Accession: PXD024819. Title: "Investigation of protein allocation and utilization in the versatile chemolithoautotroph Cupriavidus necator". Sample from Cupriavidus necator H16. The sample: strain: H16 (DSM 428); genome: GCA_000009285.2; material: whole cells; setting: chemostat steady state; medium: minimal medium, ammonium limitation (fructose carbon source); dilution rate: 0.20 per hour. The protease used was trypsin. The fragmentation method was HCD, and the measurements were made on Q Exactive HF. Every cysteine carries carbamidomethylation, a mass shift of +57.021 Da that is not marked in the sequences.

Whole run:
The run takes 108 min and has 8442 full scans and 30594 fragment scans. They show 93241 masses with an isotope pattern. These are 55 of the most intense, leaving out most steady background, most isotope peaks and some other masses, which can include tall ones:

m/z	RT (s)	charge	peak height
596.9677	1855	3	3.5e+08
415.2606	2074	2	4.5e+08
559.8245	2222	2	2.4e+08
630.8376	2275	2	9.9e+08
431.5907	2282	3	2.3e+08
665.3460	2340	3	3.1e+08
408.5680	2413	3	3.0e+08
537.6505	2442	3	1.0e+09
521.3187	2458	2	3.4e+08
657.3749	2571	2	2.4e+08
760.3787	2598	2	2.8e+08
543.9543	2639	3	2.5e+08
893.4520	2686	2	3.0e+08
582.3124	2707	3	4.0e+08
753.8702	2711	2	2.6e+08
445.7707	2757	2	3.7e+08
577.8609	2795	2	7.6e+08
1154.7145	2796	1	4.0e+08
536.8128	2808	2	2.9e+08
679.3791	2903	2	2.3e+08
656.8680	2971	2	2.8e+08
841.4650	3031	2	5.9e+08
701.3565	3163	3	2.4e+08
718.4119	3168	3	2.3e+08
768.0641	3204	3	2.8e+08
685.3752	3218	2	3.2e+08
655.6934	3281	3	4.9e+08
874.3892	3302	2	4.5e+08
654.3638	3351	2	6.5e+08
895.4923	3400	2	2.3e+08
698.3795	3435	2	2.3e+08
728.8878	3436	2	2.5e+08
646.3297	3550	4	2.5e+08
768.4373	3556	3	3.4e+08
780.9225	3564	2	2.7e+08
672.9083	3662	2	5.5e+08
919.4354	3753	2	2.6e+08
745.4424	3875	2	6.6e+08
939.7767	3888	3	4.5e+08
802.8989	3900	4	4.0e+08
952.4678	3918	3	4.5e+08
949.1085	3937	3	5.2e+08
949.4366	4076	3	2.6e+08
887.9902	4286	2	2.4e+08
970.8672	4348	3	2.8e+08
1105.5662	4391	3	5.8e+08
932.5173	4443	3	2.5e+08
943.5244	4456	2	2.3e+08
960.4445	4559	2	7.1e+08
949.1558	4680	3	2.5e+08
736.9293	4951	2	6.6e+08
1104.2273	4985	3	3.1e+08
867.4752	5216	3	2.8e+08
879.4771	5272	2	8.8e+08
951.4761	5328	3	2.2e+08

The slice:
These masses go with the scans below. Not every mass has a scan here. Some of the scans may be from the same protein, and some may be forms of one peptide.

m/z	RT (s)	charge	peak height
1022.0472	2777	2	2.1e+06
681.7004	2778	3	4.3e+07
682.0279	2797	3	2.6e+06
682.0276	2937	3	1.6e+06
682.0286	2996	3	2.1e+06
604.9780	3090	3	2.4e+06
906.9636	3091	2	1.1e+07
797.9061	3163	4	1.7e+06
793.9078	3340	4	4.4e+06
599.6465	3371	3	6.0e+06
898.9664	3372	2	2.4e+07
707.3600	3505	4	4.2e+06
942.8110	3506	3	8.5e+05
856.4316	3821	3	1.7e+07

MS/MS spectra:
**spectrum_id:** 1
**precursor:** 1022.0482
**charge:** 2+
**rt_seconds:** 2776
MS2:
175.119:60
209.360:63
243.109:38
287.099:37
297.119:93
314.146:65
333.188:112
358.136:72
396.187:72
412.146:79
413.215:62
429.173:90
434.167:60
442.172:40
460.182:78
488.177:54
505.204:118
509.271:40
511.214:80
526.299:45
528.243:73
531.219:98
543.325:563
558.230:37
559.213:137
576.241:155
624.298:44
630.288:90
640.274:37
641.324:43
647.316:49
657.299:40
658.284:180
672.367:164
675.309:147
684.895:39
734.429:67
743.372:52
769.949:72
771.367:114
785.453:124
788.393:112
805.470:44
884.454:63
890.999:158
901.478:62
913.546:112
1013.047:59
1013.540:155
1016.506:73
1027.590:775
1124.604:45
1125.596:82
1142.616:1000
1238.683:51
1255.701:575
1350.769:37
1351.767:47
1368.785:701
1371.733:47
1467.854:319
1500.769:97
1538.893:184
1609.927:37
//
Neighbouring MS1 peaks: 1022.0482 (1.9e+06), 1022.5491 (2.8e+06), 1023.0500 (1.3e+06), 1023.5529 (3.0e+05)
Leading candidate: FDGNAAVLLN(+0.98)NKLEPIGTR 0.99
Source protein: Large ribosomal subunit protein uL14 (rplN, Q0K629)
Labelled peaks:
175.119 y1
243.109 int GNA
287.099 int DGN
314.146 int GNAA
333.188 y3
358.136 int DGNA
434.167 b4
488.177 b5-NH3
505.204 b5
526.299 y5-NH3
543.325 y5
558.230 b6-H2O
559.213 b6-NH3
576.241 b6
647.316 a7
657.299 b7-H2O
658.284 b7-NH3
672.367 y6
675.309 b7
684.895 y12++
734.429 y13++
769.949 y14++
771.367 b8-NH3
785.453 y7
788.393 b8
805.470 y15++
890.999 y17++
901.478 b9
913.546 y8
1013.047 precursor-H2O++
1013.540 precursor-NH3++
1016.506 b10
1027.590 y9
1124.604 y10-H2O
1125.596 y10-NH3
1142.616 y10
1238.683 y11-NH3
1255.701 y11
1350.769 y12-H2O
1351.767 y12-NH3
1368.785 y12
1371.733 b13
1467.854 y13
1500.769 b14
1538.893 y14
1609.927 y15

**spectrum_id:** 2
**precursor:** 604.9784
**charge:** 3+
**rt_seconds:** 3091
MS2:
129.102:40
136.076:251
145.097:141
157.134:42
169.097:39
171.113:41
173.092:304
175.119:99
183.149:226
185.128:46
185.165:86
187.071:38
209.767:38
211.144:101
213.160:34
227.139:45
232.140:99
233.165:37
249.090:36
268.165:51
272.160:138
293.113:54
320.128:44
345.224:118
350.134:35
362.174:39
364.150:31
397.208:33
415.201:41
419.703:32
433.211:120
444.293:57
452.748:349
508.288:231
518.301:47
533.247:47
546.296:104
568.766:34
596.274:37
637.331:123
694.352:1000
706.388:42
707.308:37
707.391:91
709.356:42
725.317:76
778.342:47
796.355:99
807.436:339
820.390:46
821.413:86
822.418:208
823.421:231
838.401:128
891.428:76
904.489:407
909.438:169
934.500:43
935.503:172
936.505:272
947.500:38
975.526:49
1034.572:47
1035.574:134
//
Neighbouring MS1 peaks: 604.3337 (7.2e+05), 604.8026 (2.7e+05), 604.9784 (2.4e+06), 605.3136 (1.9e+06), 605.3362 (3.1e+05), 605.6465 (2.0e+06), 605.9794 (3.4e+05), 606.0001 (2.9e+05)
Leading candidate: IATM(+15.99)IYEAPLGEYIGR 0.99
Source protein: Cyclic nucleotide-binding domain-containing protein (hoxI, Q79IN9)
Labelled peaks:
136.076 immonium Y
145.097 int AT-CO
157.134 a2
169.097 int AP
171.113 int LG
173.092 int AT
175.119 y1
183.149 int PL-CO
185.128 b2
187.071 int GE
211.144 int PL
232.140 y2
249.090 int TM(+15.99)
268.165 b3-H2O
293.113 int YE
320.128 int ATM(+15.99)
345.224 y3
350.134 int GEY
362.174 int TM(+15.99)I
364.150 int YEA
397.208 int PLGE
415.201 b4-H2O
433.211 b4
452.748 y8++
508.288 y4
518.301 a5
546.296 b5
637.331 y5
694.352 y6
709.356 b6
807.436 y7
820.390 b7-H2O
838.401 b7
891.428 b8-H2O
904.489 y8
909.438 b8
975.526 y9

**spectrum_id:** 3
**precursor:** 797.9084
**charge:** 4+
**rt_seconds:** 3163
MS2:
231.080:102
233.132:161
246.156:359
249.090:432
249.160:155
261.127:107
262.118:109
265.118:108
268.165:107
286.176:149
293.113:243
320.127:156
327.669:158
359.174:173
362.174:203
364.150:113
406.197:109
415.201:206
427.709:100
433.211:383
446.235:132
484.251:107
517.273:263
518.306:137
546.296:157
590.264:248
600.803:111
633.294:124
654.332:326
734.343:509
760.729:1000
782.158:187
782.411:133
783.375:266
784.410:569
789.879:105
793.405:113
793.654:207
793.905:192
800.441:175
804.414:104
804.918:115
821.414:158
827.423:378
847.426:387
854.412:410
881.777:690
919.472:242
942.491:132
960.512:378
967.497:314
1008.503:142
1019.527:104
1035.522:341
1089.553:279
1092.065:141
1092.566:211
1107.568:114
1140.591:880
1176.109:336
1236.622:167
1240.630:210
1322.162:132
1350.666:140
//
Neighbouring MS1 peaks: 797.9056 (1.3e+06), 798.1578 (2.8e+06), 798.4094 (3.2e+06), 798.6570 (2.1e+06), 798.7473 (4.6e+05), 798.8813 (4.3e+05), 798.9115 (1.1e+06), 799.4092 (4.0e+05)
Against scan 2, this peptide measures about 1375.69 Da heavier. Shared peaks include scan 2's b4 and b5. Moved by the same mass, divided by the ion's charge: that scan's y8++ to 1140.591 (y22++ here).
Leading candidate: IATM(+15.99)IYEAPLGEYIGRDGAAILAEHAAEAR 0.99
Source protein: Cyclic nucleotide-binding domain-containing protein (hoxI, Q79IN9)
Labelled peaks:
231.080 int TM(+15.99)-H2O
233.132 int M(+15.99)I-CO
246.156 y2
249.090 int TM(+15.99)
261.127 int M(+15.99)I
265.118 int YE-CO
268.165 b3-H2O
286.176 b3
293.113 int YE
320.127 int ATM(+15.99)
327.669 y6++
362.174 int TM(+15.99)I
364.150 int YEA
406.197 int IYE
415.201 b4-H2O
427.709 y8++
433.211 b4
446.235 y4
484.251 y9++
517.273 y5
546.296 b5
654.332 y6
760.729 y22+++
783.375 y7
784.410 y23+++
793.405 precursor-H2O++++
793.654 precursor-NH3++++
793.905 precursor-NH3++++ 13C
804.414 y16++
804.918 y16++ 13C
827.423 y24+++
854.412 y8
881.777 y25+++
919.472 y26+++
942.491 y18++
967.497 y9
1035.522 y20++
1092.065 y21++
1092.566 y21++ 13C
1140.591 y22++
1176.109 y23++
1240.630 y24++
1322.162 y25++

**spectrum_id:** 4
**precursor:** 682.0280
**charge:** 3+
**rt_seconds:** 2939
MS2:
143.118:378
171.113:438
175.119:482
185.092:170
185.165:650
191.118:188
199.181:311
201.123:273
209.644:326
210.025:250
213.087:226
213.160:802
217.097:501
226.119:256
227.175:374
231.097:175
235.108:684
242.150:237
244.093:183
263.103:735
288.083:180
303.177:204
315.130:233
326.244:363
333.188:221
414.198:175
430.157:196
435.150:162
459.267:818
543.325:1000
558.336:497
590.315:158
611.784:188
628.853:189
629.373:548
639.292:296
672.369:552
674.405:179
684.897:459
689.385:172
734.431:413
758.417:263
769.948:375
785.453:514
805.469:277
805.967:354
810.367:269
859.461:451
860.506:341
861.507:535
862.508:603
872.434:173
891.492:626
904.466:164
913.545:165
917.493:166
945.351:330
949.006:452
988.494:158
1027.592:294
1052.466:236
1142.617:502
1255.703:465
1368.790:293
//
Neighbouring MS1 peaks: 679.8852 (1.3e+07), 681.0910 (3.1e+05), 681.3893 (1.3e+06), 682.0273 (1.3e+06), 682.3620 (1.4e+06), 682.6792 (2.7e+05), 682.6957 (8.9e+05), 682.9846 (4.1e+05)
Against scan 1, this peptide measures about 0.98 Da heavier. Shared peaks include that scan's y9, y10, y11, y12, y12++, y13++, y14++ and y15++. Moved by the same mass, divided by the ion's charge: that scan's b4 to 435.150, y17++ to 891.492.
Leading candidate: FDGN(+0.98)AAVLLN(+0.98)NKLEPIGTR 0.90; alternatively FDGN(+0.98)AAVLLNN(+0.98)KLEPIGTR 0.05
Same sequence; the site is what is uncertain.
Source protein: Large ribosomal subunit protein uL14 (rplN, Q0K629)
Labelled peaks, assuming the first:
175.119 y1
235.108 a2
242.150 int AAV
244.093 int GN(+0.98)A
263.103 b2
288.083 int DGN(+0.98)
315.130 int GN(+0.98)AA
326.244 int VLL
333.188 y3
435.150 b4
543.325 y5
672.369 y6
684.897 y12++
734.431 y13++
769.948 y14++
785.453 y7
805.469 y15++
805.967 y15++ 13C
891.492 y17++
913.545 y8
949.006 y18++
1027.592 y9
1142.617 y10
1255.703 y11
1368.790 y12

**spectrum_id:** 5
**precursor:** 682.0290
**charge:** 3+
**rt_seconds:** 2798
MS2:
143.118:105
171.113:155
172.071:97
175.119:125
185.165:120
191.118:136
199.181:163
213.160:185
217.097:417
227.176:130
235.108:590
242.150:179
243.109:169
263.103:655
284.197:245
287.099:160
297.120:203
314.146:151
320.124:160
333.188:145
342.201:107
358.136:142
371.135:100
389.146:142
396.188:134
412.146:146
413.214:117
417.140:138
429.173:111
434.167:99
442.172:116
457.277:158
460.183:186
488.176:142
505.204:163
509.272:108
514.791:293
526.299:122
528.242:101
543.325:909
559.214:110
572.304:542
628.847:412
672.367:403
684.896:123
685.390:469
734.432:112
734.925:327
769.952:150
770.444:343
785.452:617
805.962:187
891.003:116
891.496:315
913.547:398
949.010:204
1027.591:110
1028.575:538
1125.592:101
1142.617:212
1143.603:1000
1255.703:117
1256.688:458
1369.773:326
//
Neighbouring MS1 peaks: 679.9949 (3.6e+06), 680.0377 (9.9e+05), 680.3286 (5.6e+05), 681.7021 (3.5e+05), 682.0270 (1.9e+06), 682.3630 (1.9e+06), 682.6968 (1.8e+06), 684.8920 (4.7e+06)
Same precursor as scan 4, but 2 min earlier. A modification may sit on another residue here, which would move the fragments between the two sites. The peaks in common include scan 4's y1, y3, y5, y6, y7, y8, y17++ and y18++.
Leading candidate: FDGNAAVLLN(+0.98)N(+0.98)KLEPIGTR 0.99
Source protein: Large ribosomal subunit protein uL14 (rplN, Q0K629)
Labelled peaks:
143.118 int AV-CO
171.113 int AV
172.071 int GN
175.119 y1
185.165 int VL-CO
199.181 int LL-CO
213.160 int VL
227.176 int LL
235.108 a2
242.150 int AAV
243.109 int GNA
263.103 b2
284.197 int AVL
287.099 int DGN
314.146 int GNAA
320.124 b3
333.188 y3
342.201 int LLN(+0.98)
358.136 int DGNA
417.140 b4-NH3
434.167 b4
457.277 y8++
488.176 b5-NH3
505.204 b5
514.791 y9++
526.299 y5-NH3
543.325 y5
559.214 b6-NH3
572.304 y10++
628.847 y11++
672.367 y6
685.390 y12++
734.925 y13++
770.444 y14++
785.452 y7
805.962 y15++
891.496 y17++
913.547 y8
949.010 y18++
1028.575 y9
1125.592 y10-H2O
1143.603 y10
1256.688 y11
1369.773 y12

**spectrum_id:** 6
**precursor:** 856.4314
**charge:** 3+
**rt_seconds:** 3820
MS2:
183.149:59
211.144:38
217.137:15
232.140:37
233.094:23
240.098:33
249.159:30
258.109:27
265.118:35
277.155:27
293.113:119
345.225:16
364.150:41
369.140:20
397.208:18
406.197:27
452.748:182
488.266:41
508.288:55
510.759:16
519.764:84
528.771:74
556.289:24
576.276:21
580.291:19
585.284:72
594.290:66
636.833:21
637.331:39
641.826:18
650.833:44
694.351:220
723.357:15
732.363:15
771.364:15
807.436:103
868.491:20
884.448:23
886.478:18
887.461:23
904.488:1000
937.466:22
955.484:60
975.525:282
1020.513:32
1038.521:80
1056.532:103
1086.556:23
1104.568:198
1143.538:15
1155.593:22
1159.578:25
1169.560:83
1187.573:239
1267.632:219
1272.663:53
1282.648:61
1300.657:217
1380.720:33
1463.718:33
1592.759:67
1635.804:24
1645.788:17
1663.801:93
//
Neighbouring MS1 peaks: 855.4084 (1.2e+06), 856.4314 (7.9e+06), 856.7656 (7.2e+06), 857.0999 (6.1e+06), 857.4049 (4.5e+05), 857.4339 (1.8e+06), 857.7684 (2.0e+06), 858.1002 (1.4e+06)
Compared with scan 2, this peptide measures about 754.36 Da heavier. Recurring here: that scan's y3, y4, y5, y6, y7, y8, y8++ and y9. Shifted by that mass: that scan's b4 to 1187.573 (b10 here), b5 to 1300.657 (b11 here), b6 to 1463.718 (b12 here), b7 to 1592.759 (b13 here), b8 to 1663.801 (b14 here).
Leading candidate: EQEIDRIATMIYEAPLGEYIGR 0.99
Source protein: Cyclic nucleotide-binding domain-containing protein (hoxI, Q79IN9)
Labelled peaks:
183.149 int PL-CO
211.144 int PL
232.140 y2
233.094 int TM
240.098 b2-H2O
249.159 int IY-CO
258.109 b2
265.118 int YE-CO
277.155 int IY
293.113 int YE
345.225 y3
364.150 int YEA
369.140 b3-H2O
397.208 int PLGE
406.197 int IYE
452.748 y8++
488.266 y9++
508.288 y4
519.764 b9-H2O++
528.771 b9++
585.284 b10-H2O++
594.290 b10++
637.331 y5
641.826 b11-H2O++
650.833 b11++
694.351 y6
723.357 b12-H2O++
732.363 b12++
771.364 b6
807.436 y7
884.448 b7
886.478 y8-H2O
887.461 y8-NH3
904.488 y8
937.466 b16++
955.484 b8
975.525 y9
1038.521 b9-H2O
1056.532 b9
1086.556 y10-H2O
1104.568 y10
1155.593 y20++
1159.578 b20-H2O++
1169.560 b10-H2O
1187.573 b10
1267.632 y11
1272.663 a11
1282.648 b11-H2O
1300.657 b11
1380.720 y12
1463.718 b12
1592.759 b13
1635.804 a14
1645.788 b14-H2O
1663.801 b14

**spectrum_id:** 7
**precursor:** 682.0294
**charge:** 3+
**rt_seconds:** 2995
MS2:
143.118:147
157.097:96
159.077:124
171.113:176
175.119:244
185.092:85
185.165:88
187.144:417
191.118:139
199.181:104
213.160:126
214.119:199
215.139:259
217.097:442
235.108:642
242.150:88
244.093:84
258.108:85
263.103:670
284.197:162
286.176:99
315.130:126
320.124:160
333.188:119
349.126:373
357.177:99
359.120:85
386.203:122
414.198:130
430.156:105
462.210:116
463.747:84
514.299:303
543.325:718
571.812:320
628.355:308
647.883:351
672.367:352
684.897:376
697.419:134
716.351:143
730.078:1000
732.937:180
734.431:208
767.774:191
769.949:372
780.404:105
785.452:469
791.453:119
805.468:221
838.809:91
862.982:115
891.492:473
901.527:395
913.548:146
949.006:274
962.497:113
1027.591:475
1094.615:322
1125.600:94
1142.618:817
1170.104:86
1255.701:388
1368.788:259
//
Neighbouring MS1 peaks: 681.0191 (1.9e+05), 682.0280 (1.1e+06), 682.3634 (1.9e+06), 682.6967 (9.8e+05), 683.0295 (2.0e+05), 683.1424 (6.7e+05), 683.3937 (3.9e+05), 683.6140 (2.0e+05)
Same precursor as scan 5, but 3 min later. A modification may sit on another residue here, which would move the fragments between the two sites. The peaks in common include scan 5's y1, y3, y5, y6, y7, y8, y17++ and y18++.
Leading candidate: FDGN(+0.98)AAVLLN(+0.98)NKLEPIGTR 0.98
Source protein: Large ribosomal subunit protein uL14 (rplN, Q0K629)
Labelled peaks:
143.118 int AV-CO
159.077 int GT
171.113 int AV
175.119 y1
185.165 int VL-CO
213.160 int VL
235.108 a2
242.150 int AAV
244.093 int GN(+0.98)A
258.108 int N(+0.98)AA
263.103 b2
284.197 int AVL
315.130 int GN(+0.98)AA
320.124 b3
333.188 y3
357.177 int N(+0.98)AAV
359.120 int DGN(+0.98)A
514.299 y9++
543.325 y5
571.812 y10++
628.355 y11++
672.367 y6
684.897 y12++
734.431 y13++
769.949 y14++
785.452 y7
805.468 y15++
862.982 y16++
891.492 y17++
913.548 y8
949.006 y18++
1027.591 y9
1125.600 y10-NH3
1142.618 y10
1255.701 y11
1368.788 y12

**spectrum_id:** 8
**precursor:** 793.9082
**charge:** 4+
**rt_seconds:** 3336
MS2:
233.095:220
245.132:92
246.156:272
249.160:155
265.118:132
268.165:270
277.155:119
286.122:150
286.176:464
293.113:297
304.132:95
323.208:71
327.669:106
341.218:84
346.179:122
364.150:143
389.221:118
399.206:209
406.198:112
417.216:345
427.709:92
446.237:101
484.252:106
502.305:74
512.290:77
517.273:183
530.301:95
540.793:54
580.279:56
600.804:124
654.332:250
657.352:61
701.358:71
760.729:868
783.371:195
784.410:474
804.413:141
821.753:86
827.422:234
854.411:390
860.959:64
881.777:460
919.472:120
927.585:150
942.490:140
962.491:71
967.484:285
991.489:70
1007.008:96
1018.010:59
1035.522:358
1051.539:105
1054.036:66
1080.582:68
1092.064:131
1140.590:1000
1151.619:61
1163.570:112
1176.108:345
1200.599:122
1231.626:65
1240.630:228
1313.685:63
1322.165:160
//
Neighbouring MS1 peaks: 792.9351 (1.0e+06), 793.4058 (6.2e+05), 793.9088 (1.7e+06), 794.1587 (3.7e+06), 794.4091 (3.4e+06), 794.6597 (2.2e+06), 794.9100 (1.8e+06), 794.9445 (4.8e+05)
Relative to scan 3, the neutral mass is about 16.00 Da lighter. Recurring here: that scan's y22+++, y23++, y23+++, y24++, y24+++, y25++, y25+++ and y26+++. Moved by the same mass: scan 3's b4 to 417.216, b5 to 530.301.
Leading candidate: IATMIYEAPLGEYIGRDGAAILAEHAAEAR 0.99
Source protein: Cyclic nucleotide-binding domain-containing protein (hoxI, Q79IN9)
Labelled peaks:
233.095 int TM
245.132 int MI
246.156 y2
249.160 int IY-CO
265.118 int YE-CO
268.165 b3-H2O
277.155 int IY
286.122 int ATM-H2O
286.176 b3
293.113 int YE
304.132 int ATM
327.669 y6++
346.179 int TMI
364.150 int YEA
389.221 a4
399.206 b4-H2O
406.198 int IYE
417.216 b4
427.709 y8++
446.237 y4
484.252 y9++
502.305 a5
512.290 b5-H2O
517.273 y5
530.301 b5
540.793 y10++
654.332 y6
760.729 y22+++
783.371 y7
784.410 y23+++
804.413 y16++
827.422 y24+++
854.411 y8
860.959 y17++
881.777 y25+++
919.472 y26+++
942.490 y18++
1007.008 y19++
1035.522 y20++
1080.582 y10
1092.064 y21++
1140.590 y22++
1151.619 y11
1176.108 y23++
1231.626 y24-H2O++
1240.630 y24++
1322.165 y25++

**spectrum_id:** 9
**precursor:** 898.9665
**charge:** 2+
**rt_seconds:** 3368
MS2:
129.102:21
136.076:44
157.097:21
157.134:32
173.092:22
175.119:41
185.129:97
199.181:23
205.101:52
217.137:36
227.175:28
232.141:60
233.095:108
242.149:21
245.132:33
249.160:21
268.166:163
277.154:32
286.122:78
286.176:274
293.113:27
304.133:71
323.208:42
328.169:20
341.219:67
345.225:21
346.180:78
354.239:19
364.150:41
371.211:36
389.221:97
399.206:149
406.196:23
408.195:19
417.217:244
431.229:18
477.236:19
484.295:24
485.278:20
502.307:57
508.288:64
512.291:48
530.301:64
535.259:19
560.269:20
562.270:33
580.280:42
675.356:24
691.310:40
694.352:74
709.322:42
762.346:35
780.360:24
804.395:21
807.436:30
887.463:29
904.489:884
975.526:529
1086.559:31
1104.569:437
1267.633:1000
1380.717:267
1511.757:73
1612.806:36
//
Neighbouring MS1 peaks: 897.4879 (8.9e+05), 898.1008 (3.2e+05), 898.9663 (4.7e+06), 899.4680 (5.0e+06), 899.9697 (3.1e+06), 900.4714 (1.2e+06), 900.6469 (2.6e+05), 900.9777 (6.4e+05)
Against scan 2, the neutral mass is about 15.99 Da lighter. Recurring here: that scan's y1, y2, y3, y4, y6, y7, y8 and y9. Shifted by that mass: scan 2's b4 to 417.217, b5 to 530.301.
Leading candidate: IATMIYEAPLGEYIGR 0.99
Source protein: Cyclic nucleotide-binding domain-containing protein (hoxI, Q79IN9)
Labelled peaks:
136.076 immonium Y
157.134 a2
173.092 int AT
175.119 y1
185.129 b2
205.101 int TM-CO
217.137 int MI-CO
232.141 y2
233.095 int TM
245.132 int MI
249.160 int IY-CO
268.166 b3-H2O
277.154 int IY
286.122 int ATM-H2O
286.176 b3
293.113 int YE
304.133 int ATM
328.169 int TMI-H2O
345.225 y3
346.180 int TMI
364.150 int YEA
389.221 a4
399.206 b4-H2O
406.196 int IYE
408.195 int MIY
417.217 b4
477.236 int IYEA
502.307 a5
508.288 y4
512.291 b5-H2O
530.301 b5
560.269 int PLGEY
675.356 b6-H2O
694.352 y6
804.395 b7-H2O
807.436 y7
887.463 y8-NH3
904.489 y8
975.526 y9
1086.559 y10-H2O
1104.569 y10
1267.633 y11
1380.717 y12
1511.757 y13
1612.806 y14

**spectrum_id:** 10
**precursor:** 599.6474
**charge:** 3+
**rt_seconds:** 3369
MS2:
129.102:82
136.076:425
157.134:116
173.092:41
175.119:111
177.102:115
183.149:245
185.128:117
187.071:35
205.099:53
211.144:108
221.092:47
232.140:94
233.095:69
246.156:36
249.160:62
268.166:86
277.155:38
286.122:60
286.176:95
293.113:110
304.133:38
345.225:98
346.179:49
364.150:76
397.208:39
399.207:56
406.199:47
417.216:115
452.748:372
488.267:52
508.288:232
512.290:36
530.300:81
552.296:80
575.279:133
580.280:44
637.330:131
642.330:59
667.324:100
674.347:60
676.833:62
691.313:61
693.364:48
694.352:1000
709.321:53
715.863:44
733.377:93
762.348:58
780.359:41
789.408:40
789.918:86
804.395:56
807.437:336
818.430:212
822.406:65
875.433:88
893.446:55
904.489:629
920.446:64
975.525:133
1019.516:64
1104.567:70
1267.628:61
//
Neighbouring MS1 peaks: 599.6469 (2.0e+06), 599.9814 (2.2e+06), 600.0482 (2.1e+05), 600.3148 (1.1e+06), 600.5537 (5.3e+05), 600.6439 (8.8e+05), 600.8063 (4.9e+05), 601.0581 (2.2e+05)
The same neutral mass as scan 9, at another charge and at about the same time. The peaks in common include that scan's y3, y4, y6, y7, y8, y9, y10 and y11.
Leading candidate: IATMIYEAPLGEYIGR 0.99
Source protein: Cyclic nucleotide-binding domain-containing protein (hoxI, Q79IN9)
Labelled peaks:
136.076 immonium Y
157.134 a2
173.092 int AT
175.119 y1
183.149 int PL-CO
185.128 b2
187.071 int GE
205.099 int TM-CO
211.144 int PL
232.140 y2
233.095 int TM
249.160 int IY-CO
268.166 b3-H2O
277.155 int IY
286.122 int ATM-H2O
286.176 b3
293.113 int YE
304.133 int ATM
345.225 y3
346.179 int TMI
364.150 int YEA
397.208 int PLGE
399.207 b4-H2O
406.199 int IYE
417.216 b4
452.748 y8++
488.267 y9++
508.288 y4
512.290 b5-H2O
530.300 b5
637.330 y5
693.364 b6
694.352 y6
804.395 b7-H2O
807.437 y7
822.406 b7
875.433 b8-H2O
893.446 b8
904.489 y8
975.525 y9
1104.567 y10
1267.628 y11

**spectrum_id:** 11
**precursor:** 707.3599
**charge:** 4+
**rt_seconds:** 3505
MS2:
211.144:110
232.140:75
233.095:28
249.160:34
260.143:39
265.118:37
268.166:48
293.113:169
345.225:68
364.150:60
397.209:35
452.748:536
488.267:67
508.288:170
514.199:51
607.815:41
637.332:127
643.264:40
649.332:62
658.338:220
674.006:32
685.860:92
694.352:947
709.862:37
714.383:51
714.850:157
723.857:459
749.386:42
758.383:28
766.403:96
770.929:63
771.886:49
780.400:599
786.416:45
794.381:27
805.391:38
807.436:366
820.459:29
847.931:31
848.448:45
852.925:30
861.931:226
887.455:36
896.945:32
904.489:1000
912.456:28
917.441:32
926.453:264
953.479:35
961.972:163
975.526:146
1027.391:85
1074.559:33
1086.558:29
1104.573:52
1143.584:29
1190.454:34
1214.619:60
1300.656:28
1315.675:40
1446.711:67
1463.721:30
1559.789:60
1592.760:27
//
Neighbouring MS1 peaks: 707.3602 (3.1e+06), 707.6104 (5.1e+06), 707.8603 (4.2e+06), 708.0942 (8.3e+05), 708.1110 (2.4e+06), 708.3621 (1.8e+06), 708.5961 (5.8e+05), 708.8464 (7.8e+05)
Against scan 6, this peptide measures about 259.14 Da heavier. The peaks in common include scan 6's y5, y6, y7, y8, y8++, y9, y9++ and y10. Moved by the same mass, divided by the ion's charge: scan 6's b7 to 1143.584 (b9 here), b8 to 1214.619 (b10 here), b9 to 1315.675 (b11 here), b9++ to 658.338 (b11++ here), b10 to 1446.711 (b12 here).
Leading candidate: MKEQEIDRIATMIYEAPLGEYIGR 0.99
Source protein: Cyclic nucleotide-binding domain-containing protein (hoxI, Q79IN9)
Labelled peaks:
211.144 int PL
232.140 y2
233.095 int TM
260.143 b2
265.118 int YE-CO
268.166 int PLG
293.113 int YE
345.225 y3
364.150 int YEA
397.209 int PLGE
452.748 y8++
488.267 y9++
508.288 y4
607.815 b10++
637.332 y5
649.332 b11-H2O++
658.338 b11++
674.006 b17+++
694.352 y6
714.850 b12-H2O++
723.857 b12++
771.886 b13-NH3++
780.400 b13++
807.436 y7
852.925 b14-H2O++
861.931 b14++
887.455 y8-NH3
904.489 y8
917.441 b15-H2O++
926.453 b15++
961.972 b16++
975.526 y9
1086.558 y10-H2O
1104.573 y10
1143.584 b9
1214.619 b10
1315.675 b11
1446.711 b12
1559.789 b13

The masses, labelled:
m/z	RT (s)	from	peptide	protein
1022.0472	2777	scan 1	FDGNAAVLLN(+0.98)NKLEPIGTR	rplN
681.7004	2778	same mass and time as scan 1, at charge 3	FDGNAAVLLN(+0.98)NKLEPIGTR	rplN
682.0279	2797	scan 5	FDGNAAVLLN(+0.98)N(+0.98)KLEPIGTR	rplN
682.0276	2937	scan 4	FDGN(+0.98)AAVLLN(+0.98)NKLEPIGTR (site uncertain)	rplN
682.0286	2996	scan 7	FDGN(+0.98)AAVLLN(+0.98)NKLEPIGTR	rplN
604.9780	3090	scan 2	IATM(+15.99)IYEAPLGEYIGR	hoxI
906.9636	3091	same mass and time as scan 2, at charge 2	IATM(+15.99)IYEAPLGEYIGR	hoxI
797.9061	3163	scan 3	IATM(+15.99)IYEAPLGEYIGRDGAAILAEHAAEAR	hoxI
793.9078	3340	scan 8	IATMIYEAPLGEYIGRDGAAILAEHAAEAR	hoxI
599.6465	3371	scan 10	IATMIYEAPLGEYIGR	hoxI
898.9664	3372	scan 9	IATMIYEAPLGEYIGR	hoxI
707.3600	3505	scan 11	MKEQEIDRIATMIYEAPLGEYIGR	hoxI
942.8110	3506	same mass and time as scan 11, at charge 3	MKEQEIDRIATMIYEAPLGEYIGR	hoxI
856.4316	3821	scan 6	EQEIDRIATMIYEAPLGEYIGR	hoxI

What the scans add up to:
- Scans 2, 3, 6, 8, 9, 10 and 11: 4 peptides of Cyclic nucleotide-binding domain-containing protein (hoxI, Q79IN9). These scans cover residues 1-38 of its 167 residues.